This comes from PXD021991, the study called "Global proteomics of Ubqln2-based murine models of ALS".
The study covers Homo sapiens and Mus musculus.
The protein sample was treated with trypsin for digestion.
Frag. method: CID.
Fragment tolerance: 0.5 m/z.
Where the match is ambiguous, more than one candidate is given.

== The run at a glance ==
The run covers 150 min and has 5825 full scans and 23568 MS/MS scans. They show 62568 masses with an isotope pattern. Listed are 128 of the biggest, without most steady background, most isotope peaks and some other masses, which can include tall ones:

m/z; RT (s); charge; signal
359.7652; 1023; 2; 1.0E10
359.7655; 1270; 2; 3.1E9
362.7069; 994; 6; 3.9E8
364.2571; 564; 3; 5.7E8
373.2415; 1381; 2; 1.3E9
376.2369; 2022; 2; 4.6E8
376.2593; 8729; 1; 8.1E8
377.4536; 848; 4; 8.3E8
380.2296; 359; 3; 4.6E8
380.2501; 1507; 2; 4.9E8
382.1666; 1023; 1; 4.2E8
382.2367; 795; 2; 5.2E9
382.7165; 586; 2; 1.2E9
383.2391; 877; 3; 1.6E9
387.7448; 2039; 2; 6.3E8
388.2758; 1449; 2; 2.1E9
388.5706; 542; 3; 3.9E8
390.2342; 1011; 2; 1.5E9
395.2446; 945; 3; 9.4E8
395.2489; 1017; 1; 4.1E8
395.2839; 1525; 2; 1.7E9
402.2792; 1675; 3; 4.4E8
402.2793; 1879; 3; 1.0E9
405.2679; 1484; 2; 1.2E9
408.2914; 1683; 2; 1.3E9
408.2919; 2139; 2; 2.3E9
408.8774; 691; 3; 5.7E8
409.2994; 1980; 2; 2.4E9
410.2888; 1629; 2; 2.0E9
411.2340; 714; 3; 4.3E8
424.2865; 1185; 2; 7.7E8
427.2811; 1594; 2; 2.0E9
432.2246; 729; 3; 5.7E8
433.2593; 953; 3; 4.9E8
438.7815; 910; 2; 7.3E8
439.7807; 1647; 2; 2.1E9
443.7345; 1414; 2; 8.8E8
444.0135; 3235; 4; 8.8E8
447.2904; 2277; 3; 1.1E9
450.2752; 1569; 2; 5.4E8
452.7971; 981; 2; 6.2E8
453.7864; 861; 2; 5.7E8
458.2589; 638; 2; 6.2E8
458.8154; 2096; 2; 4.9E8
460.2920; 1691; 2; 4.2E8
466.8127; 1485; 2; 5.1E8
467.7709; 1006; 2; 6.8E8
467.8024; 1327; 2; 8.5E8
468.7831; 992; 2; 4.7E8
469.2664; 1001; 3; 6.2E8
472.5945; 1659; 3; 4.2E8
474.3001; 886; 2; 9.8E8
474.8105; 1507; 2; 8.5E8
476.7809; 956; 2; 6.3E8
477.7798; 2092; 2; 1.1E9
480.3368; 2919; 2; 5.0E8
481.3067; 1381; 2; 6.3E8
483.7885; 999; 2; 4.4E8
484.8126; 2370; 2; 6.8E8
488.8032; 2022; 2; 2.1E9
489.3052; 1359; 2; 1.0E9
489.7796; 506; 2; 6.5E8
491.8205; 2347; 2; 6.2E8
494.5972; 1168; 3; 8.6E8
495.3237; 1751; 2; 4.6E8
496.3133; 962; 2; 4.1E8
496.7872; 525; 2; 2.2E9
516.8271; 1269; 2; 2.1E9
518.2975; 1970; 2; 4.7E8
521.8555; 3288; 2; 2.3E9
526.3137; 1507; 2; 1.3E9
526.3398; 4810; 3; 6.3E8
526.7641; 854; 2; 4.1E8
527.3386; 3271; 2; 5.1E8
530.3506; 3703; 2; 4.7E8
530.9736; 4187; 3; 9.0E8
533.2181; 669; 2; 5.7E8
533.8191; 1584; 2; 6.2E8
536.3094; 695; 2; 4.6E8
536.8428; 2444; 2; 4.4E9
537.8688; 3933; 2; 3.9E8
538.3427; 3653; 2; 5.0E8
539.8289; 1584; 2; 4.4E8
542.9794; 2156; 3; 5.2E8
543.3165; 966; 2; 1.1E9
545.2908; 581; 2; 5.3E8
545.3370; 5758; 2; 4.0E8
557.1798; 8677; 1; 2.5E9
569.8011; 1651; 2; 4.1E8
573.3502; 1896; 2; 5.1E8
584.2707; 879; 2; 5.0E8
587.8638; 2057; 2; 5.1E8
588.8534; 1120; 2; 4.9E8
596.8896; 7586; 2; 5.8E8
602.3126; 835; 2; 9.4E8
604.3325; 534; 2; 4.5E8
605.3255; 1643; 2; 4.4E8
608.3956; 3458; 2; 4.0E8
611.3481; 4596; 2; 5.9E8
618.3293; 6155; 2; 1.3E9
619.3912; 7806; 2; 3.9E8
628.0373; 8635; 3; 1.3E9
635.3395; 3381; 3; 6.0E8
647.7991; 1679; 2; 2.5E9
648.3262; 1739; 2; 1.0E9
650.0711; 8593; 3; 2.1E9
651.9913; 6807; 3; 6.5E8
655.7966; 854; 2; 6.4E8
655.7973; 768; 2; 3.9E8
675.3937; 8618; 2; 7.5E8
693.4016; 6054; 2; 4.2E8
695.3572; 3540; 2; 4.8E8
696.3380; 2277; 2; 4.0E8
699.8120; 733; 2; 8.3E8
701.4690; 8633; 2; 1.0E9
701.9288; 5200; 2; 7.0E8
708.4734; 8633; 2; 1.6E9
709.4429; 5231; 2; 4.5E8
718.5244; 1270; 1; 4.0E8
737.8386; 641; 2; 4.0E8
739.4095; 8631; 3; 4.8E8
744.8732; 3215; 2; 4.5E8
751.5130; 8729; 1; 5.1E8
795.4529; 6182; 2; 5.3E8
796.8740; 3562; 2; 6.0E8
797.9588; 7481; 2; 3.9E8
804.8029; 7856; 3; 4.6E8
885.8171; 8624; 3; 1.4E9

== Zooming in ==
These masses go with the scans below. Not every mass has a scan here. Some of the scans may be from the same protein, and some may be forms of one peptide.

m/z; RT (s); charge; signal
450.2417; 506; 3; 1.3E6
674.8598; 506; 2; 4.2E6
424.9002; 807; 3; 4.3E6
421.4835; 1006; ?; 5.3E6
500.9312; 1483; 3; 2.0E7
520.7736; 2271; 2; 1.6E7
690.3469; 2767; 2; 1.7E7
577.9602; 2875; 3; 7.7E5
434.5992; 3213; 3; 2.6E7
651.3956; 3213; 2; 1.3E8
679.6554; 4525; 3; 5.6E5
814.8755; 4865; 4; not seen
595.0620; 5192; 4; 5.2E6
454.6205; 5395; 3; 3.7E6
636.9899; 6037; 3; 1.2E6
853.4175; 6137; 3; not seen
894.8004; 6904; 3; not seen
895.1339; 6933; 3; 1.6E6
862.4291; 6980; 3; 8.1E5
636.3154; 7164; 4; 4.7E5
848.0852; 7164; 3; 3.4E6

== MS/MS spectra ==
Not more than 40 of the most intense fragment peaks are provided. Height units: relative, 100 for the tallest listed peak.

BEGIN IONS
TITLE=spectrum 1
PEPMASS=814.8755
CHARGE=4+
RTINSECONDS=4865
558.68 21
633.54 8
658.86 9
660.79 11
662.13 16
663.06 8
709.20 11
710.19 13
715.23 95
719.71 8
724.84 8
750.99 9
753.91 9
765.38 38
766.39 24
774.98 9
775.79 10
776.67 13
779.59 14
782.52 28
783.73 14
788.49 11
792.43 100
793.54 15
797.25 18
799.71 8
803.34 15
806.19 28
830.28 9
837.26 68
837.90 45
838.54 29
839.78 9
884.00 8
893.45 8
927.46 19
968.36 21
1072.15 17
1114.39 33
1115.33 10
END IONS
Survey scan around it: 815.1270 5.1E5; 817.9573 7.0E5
Sequence: [TMT6plex]-YSDTTDSDPENEPFDEDQHSQITK[TMT6plex], probability 90%
Peak assignments:
715.23: y16+++ or y10++
782.52: y18+++
788.49: y5-NH3
792.43: b12++
797.25: b5
837.26: y12++
1072.15: y16++
1114.39: b8
1115.33: b8 isotope

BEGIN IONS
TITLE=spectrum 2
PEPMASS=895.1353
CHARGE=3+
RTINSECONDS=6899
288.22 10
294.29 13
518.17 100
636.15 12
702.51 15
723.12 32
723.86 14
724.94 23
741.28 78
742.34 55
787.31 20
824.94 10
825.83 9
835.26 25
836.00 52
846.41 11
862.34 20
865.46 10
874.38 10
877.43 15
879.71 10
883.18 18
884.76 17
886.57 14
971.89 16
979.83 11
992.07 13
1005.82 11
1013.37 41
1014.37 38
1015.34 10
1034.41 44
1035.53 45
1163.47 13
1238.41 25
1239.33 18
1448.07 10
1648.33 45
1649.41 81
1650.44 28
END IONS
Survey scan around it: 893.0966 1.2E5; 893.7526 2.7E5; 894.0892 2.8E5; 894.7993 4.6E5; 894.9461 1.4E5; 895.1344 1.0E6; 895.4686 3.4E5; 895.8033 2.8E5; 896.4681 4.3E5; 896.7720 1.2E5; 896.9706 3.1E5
Sequence: [TMT6plex]-TTEPEPEPQPIAEPPVPPSGDLR picked at isotope +1, probability 90%
Peak assignments:
288.22: y2
518.17: y10++
723.12: y14++
724.94: b11++
741.28: y7
787.31: b5
824.94: b13++
835.26: y16++
971.89: b16++
1013.37: b7
1034.41: y10
1163.47: y11
1238.41: b9
1239.33: b9 isotope

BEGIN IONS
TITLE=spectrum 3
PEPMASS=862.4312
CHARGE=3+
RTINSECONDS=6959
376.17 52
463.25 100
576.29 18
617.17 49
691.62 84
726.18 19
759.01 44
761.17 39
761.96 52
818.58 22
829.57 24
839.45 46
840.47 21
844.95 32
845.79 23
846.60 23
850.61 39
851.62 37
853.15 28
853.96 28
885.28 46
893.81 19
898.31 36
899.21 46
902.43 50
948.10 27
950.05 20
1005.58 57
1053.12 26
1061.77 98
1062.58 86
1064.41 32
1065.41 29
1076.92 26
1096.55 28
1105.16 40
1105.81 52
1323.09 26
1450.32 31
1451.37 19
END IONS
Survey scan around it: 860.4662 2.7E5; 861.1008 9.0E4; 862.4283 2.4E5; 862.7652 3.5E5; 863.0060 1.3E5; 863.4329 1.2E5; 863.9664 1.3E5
Sequence: [TMT6plex]-TQSAPNFTDMQANC[Carbamidomethyl]VDISK[TMT6plex], probability 99%
Peak assignments:
376.17: y1
463.25: y2
576.29: y3
617.17: b4
726.18: b11++
761.17: b12++
818.58: b13++
898.31: b14++
948.10: b15++
1005.58: b16++
1053.12: b17-H2O++
1061.77: b17++
1064.41: y7
1096.55: b18-H2O++
1105.81: b18++

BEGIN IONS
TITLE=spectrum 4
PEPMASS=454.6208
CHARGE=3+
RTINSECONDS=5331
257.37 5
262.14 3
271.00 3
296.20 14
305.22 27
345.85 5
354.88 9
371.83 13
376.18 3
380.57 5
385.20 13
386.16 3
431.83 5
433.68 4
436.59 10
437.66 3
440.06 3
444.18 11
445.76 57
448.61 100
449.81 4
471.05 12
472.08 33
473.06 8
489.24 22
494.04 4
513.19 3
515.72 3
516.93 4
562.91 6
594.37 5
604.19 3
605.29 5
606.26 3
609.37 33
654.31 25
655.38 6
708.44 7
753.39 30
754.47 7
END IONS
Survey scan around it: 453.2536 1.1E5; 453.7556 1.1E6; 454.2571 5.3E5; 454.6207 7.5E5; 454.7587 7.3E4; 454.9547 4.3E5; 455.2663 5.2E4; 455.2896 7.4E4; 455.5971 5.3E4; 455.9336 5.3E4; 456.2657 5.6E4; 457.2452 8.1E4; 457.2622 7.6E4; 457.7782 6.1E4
Sequence: [TMT6plex]-LTPIVHSPLR, probability 99%
Peak assignments:
296.20: y5-H2O++
305.22: y5++
354.88: y6++
385.20: y3
386.16: y3 isotope
436.59: b6-H2O++
444.18: b2
445.76: b6++
448.61: parent-H2O+++
472.08: y4
473.06: y4 isotope
489.24: b7++
513.19: a3
594.37: b9++
609.37: y5
654.31: b4
655.38: b4 isotope
708.44: y6
753.39: b5
754.47: b5 isotope

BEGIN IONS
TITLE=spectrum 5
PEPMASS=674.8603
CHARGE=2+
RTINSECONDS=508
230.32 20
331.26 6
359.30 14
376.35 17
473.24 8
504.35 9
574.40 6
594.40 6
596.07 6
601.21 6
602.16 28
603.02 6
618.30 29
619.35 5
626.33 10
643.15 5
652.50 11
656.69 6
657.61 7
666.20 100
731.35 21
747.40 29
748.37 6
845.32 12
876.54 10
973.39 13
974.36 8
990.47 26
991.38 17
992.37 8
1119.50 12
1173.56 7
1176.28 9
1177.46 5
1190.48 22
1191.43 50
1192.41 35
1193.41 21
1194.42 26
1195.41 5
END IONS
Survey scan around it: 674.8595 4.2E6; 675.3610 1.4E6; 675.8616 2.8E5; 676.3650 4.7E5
Sequence: [TMT6plex]-ENEENQK[TMT6plex], probability 99%
Peak assignments:
331.26: a1
359.30: b1 or y1-NH3
376.35: y1
473.24: b2
504.35: y2
574.40: a3
601.21: y3-NH3
602.16: b3
603.02: b3 isotope
618.30: y3
619.35: y3 isotope
666.20: parent-H2O++
731.35: b4
747.40: y4
748.37: y4 isotope
845.32: b5
876.54: y5
973.39: b6
974.36: b6 isotope
990.47: y6
991.38: y6 isotope

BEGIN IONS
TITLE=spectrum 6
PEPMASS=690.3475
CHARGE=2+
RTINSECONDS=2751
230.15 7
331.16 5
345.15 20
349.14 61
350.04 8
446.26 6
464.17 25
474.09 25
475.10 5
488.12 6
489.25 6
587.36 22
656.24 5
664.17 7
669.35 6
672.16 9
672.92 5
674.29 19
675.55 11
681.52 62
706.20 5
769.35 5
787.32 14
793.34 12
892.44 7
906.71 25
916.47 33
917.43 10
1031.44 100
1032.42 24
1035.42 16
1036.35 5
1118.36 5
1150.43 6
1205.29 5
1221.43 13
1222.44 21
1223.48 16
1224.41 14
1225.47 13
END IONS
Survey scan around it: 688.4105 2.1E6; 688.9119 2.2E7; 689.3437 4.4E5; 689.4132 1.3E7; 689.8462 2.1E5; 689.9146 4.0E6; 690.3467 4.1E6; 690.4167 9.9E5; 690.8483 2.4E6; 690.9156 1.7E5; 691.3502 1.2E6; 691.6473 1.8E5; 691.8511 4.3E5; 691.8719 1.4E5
Sequence: [TMT6plex]-DELSLEDSSR, probability 99%
Peak assignments:
331.16: y3-H2O
345.15: b1
349.14: y3
350.04: y3 isotope
464.17: y4
474.09: b2
475.10: b2 isotope
587.36: b3
656.24: b4-H2O
674.29: b4
681.52: parent-H2O++
706.20: y6
769.35: b5-H2O
787.32: b5
793.34: y7
916.47: b6
917.43: b6 isotope
1031.44: b7
1032.42: b7 isotope
1035.42: y9
1036.35: y9 isotope
1118.36: b8

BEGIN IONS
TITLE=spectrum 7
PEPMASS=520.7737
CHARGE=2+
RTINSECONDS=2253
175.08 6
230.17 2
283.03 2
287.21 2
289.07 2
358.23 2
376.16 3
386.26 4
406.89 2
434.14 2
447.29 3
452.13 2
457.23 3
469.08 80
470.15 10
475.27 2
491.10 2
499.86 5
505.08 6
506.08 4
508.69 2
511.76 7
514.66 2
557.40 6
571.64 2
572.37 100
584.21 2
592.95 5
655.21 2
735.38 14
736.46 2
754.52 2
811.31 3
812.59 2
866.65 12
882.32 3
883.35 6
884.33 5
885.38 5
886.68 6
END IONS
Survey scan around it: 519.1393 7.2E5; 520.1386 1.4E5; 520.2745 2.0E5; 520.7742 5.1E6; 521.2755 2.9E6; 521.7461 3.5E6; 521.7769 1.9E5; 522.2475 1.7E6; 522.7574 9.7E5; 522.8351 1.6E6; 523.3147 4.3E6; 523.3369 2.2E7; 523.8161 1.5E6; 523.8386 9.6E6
Sequence: [TMT6plex]-GVADYMR, probability 99%
Peak assignments:
175.08: y1
287.21: b1
289.07: y2-NH3
358.23: a2
386.26: b2
452.13: y3-NH3
457.23: b3
469.08: y3
470.15: y3 isotope
511.76: parent-H2O++
572.37: b4
655.21: y5
735.38: b5
866.65: b6

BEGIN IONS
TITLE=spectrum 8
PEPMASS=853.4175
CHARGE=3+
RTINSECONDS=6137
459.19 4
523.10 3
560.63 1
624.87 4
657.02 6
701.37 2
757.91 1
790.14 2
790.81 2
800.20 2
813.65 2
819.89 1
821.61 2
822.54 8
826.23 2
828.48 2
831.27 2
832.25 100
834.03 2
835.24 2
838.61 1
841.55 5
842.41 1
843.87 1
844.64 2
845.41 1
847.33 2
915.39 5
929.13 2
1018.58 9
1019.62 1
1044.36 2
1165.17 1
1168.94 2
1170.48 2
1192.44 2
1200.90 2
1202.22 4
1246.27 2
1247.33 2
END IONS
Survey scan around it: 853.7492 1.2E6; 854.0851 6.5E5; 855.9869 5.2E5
Sequence: [TMT6plex]-DGGIEVDESDEFIREDM[Oxidation]K[TMT6plex], probability 90%
Peak assignments:
459.19: b3
822.54: y11++
915.39: b7
1018.58: b16++ or y6-H2O

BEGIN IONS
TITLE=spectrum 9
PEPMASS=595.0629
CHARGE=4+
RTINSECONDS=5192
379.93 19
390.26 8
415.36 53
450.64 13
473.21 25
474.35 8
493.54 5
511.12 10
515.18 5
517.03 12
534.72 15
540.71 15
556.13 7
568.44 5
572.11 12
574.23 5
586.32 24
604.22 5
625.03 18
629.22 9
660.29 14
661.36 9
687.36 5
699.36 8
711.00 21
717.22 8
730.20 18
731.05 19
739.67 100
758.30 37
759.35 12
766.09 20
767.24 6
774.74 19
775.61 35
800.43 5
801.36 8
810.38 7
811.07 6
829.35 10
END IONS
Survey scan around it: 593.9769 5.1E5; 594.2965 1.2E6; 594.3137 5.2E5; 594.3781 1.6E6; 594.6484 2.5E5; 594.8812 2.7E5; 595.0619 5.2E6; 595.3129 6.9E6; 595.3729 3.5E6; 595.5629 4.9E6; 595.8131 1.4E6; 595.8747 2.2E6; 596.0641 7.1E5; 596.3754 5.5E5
Sequence: [TMT6plex]-ADVGGEAAGTAINHSHMLLQR, probability 99%
Peak assignments:
415.36: b7++
515.18: b3
568.44: y9++
572.11: b4
625.03: y10++
629.22: b5
660.29: y5
711.00: y12++
739.67: y13++
758.30: b6
759.35: b6 isotope
774.74: y14++
801.36: a7 or y15-H2O++
810.38: y15++
829.35: b7

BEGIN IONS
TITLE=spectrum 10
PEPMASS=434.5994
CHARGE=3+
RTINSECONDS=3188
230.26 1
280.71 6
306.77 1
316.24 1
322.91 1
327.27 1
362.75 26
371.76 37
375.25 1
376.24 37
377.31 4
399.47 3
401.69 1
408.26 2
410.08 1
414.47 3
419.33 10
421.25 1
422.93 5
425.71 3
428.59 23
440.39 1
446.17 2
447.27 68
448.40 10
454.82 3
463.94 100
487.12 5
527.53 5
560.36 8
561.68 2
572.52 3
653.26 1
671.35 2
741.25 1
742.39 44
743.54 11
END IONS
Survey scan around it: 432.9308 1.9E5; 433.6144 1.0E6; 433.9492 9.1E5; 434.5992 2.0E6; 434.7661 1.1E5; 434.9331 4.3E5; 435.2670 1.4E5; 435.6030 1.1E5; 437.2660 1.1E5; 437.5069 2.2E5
Sequence: [TMT6plex]-DAAPSALAK[TMT6plex], probability 99%
Peak assignments:
280.71: y3++
362.75: b6-H2O++
371.76: b6++
376.24: y1
377.31: y1 isotope
419.33: b7-H2O++
447.27: y2
448.40: y2 isotope
454.82: b8-H2O++
463.94: b8++
487.12: b3
560.36: y3
671.35: b5
742.39: b6
743.54: b6 isotope

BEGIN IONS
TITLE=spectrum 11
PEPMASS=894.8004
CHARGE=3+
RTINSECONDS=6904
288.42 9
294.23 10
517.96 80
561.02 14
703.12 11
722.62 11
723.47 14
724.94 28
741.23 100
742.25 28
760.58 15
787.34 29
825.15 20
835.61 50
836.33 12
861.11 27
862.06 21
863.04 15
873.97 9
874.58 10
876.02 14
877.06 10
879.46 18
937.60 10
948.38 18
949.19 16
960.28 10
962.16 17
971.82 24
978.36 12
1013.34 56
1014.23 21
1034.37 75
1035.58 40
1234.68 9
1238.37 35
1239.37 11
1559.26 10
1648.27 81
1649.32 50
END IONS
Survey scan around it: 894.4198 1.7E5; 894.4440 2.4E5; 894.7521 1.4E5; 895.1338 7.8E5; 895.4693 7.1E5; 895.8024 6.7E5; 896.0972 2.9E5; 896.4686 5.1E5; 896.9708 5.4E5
Sequence: [TMT6plex]-TTEPEPEPQPIAEPPVPPSGDLR, probability 90%
Peak assignments:
517.96: y10++
561.02: b3
722.62: y14++
724.94: b11++
741.23: y7
742.25: y7 isotope
760.58: b12++
787.34: b5
825.15: b13++
835.61: y16++
937.60: y9
948.38: y18++
971.82: b16++
1013.34: b7 or y19++
1034.37: y10
1234.68: y12
1238.37: b9
1239.37: b9 isotope

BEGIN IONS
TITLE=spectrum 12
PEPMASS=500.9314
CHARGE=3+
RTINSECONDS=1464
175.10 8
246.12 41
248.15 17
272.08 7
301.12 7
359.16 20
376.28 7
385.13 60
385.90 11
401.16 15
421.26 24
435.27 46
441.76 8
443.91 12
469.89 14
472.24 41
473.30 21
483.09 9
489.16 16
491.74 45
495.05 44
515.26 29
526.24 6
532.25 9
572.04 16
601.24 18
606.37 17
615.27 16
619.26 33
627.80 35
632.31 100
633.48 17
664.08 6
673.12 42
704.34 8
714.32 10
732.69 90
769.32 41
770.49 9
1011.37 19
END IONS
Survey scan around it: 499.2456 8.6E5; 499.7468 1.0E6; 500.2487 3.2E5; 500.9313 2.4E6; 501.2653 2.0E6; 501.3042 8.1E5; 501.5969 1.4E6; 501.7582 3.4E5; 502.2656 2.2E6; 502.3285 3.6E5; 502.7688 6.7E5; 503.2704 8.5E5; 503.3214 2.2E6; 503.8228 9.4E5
Sequence: [TMT6plex]-SSQSLHC[Carbamidomethyl]LSPR, probability 99%
Peak assignments:
175.10: y1
272.08: y2
359.16: y3
385.13: y6++
435.27: b6++
441.76: y7++
472.24: y4
495.05: parent-H2O+++
515.26: b7++ or b3-NH3
532.25: b3
572.04: b8++
601.24: b4-H2O
606.37: b9-H2O++
615.27: b9++ or y5-NH3
619.26: b4
632.31: y5
633.48: y5 isotope
664.08: b10++
714.32: b5-H2O
769.32: y6
770.49: y6 isotope

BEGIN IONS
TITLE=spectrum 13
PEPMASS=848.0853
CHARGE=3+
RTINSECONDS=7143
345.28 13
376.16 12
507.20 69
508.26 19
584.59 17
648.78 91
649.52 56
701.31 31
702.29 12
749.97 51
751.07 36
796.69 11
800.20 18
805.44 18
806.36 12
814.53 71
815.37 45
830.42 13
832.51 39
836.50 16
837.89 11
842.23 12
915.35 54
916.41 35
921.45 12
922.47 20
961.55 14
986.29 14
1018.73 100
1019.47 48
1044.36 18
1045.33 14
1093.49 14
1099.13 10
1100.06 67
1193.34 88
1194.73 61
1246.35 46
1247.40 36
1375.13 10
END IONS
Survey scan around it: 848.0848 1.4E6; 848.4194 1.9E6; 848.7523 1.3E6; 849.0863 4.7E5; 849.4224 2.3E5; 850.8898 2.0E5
Sequence: [TMT6plex]-DGGIEVDESDEFIREDMK[TMT6plex], probability 99%
Peak assignments:
345.28: b1
376.16: y1
507.20: y2
508.26: y2 isotope
584.59: y7++
648.78: y8++
701.31: b5
702.29: b5 isotope
749.97: y10++
800.20: b6
805.44: y11-H2O++
814.53: y11++
842.23: parent-H2O+++
915.35: b7
916.41: b7 isotope
921.45: y13++
986.29: y14++
1018.73: b16++
1044.36: b8
1045.33: b8 isotope
1246.35: b10
1247.40: b10 isotope

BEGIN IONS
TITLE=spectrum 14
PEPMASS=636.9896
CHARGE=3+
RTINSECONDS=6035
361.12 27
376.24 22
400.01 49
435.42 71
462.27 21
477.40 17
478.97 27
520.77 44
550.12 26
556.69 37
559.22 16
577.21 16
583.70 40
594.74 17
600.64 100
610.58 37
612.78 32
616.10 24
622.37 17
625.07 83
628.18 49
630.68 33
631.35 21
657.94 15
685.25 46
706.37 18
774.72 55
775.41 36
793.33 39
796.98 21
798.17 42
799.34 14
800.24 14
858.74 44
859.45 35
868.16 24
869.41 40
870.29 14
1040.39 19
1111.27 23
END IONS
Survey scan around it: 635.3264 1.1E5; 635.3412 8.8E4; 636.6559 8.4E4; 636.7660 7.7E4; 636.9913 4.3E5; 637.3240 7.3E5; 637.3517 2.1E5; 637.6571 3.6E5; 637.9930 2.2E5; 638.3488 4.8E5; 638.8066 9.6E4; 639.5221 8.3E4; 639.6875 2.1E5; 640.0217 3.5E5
Sequence: [TMT6plex]-IDNIIASC[Carbamidomethyl]SEDTSVR, probability 99%
Peak assignments:
361.12: y3
462.27: y4
477.40: y8++
478.97: b7++
520.77: y9++
556.69: y10++
559.22: y5-H2O or b8++
577.21: y5
612.78: y11++
657.94: b10-H2O++
685.25: b4
706.37: y6
774.72: b12++
793.33: y7
798.17: b5
799.34: b5 isotope
868.16: b14++
869.41: b6
870.29: b6 isotope
1040.39: y9
1111.27: y10

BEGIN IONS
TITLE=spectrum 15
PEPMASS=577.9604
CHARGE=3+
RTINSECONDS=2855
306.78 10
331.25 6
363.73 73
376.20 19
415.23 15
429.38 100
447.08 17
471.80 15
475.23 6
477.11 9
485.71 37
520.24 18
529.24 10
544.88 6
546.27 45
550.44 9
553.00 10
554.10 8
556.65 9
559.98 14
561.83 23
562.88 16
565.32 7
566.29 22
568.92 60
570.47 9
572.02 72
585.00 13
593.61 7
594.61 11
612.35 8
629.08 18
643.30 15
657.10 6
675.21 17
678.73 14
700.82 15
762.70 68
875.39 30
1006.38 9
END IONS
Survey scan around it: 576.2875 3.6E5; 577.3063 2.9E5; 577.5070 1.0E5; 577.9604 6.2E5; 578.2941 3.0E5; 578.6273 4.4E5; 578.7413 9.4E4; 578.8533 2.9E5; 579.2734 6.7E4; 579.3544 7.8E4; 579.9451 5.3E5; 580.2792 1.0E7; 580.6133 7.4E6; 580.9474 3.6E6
Sequence: [TMT6plex]-TGSHNMLSEVANSR, probability 99%
Peak assignments:
306.78: b4++
331.25: b1
363.73: b5++
376.20: y3
429.38: b6++ or y8-H2O++
447.08: y4
475.23: b3
485.71: b7++
520.24: b8-H2O++
529.24: b8++ or y5-NH3
546.27: y5
572.02: parent-H2O+++
593.61: b9++
612.35: b4
629.08: y11++
643.30: b10++
657.10: y6-H2O
675.21: y6
678.73: b11++
875.39: y8
1006.38: y9

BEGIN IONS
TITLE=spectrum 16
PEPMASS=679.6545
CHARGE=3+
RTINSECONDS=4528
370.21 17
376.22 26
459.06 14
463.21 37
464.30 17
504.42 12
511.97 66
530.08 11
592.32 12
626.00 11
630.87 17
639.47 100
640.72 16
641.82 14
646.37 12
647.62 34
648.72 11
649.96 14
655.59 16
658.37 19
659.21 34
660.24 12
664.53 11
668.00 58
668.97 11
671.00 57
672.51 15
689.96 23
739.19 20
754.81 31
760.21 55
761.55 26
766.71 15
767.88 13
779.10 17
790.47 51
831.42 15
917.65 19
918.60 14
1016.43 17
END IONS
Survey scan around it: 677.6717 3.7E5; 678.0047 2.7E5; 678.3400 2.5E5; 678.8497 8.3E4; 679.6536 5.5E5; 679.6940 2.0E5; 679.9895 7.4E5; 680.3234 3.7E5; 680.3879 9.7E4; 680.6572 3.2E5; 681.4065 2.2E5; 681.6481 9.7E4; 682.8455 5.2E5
Sequence: [Acetyl]-AESEAETPGTPGEFESK[TMT6plex], probability 99%
Peak assignments:
370.21: y4++
376.22: y1
459.06: b4
463.21: y2
511.97: y7++
530.08: b5
592.32: y3
639.47: y10++
640.72: b13-H2O++
649.96: b13++
659.21: b6
660.24: b6 isotope
689.96: y11++
754.81: y12++
760.21: b7
831.42: b16++

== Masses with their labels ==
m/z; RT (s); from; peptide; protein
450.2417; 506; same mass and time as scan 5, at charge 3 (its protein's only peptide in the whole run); [TMT6plex]-ENEENQK[TMT6plex]; Rnf34 (rests on one peptide)
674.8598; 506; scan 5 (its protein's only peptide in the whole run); [TMT6plex]-ENEENQK[TMT6plex]; Rnf34 (rests on one peptide)
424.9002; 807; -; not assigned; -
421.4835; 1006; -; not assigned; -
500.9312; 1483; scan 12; [TMT6plex]-SSQSLHC[Carbamidomethyl]LSPR; Cpne6
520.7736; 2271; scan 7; [TMT6plex]-GVADYMR; Btbd17
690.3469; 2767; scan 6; [TMT6plex]-DELSLEDSSR; Stim2
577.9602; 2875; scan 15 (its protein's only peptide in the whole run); [TMT6plex]-TGSHNMLSEVANSR; Ppp1r12b (rests on one peptide)
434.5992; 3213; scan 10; [TMT6plex]-DAAPSALAK[TMT6plex]; Cpne6
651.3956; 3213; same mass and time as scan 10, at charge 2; [TMT6plex]-DAAPSALAK[TMT6plex]; Cpne6
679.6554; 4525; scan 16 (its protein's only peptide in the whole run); [Acetyl]-AESEAETPGTPGEFESK[TMT6plex]; Sult4a1 (rests on one peptide)
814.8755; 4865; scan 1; [TMT6plex]-YSDTTDSDPENEPFDEDQHSQITK[TMT6plex]; Pten
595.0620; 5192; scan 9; [TMT6plex]-ADVGGEAAGTAINHSHMLLQR; Btbd17
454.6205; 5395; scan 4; [TMT6plex]-LTPIVHSPLR; Ppp1r13b
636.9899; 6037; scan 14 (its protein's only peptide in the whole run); [TMT6plex]-IDNIIASC[Carbamidomethyl]SEDTSVR; Coro2b (rests on one peptide)
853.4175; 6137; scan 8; [TMT6plex]-DGGIEVDESDEFIREDM[Oxidation]K[TMT6plex]; Stim2
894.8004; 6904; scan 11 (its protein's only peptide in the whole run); [TMT6plex]-TTEPEPEPQPIAEPPVPPSGDLR; Tbc1d22a (rests on one peptide)
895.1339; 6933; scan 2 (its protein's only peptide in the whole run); [TMT6plex]-TTEPEPEPQPIAEPPVPPSGDLR picked at isotope +1; Tbc1d22a (rests on one peptide)
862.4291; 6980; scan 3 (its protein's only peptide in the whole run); [TMT6plex]-TQSAPNFTDMQANC[Carbamidomethyl]VDISK[TMT6plex]; Osbpl6 (rests on one peptide)
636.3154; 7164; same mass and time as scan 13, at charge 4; [TMT6plex]-DGGIEVDESDEFIREDMK[TMT6plex]; Stim2
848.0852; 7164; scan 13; [TMT6plex]-DGGIEVDESDEFIREDMK[TMT6plex]; Stim2

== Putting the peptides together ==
- Scans 6, 8 and 13: 2 peptides of Stromal interaction molecule 2 (Stim2, P83093). These scans cover residues 84-101 and 628-637 of its 746 residues.
- Scans 7 and 9: 2 peptides of BTB/POZ domain-containing protein 17 (Btbd17, Q9DB72). These scans cover residues 32-52 and 153-159 of its 478 residues.
- Scans 10 and 12: 2 peptides of Copine-6 (Cpne6, Q9Z140). These scans cover residues 322-332 and 512-520 of its 557 residues.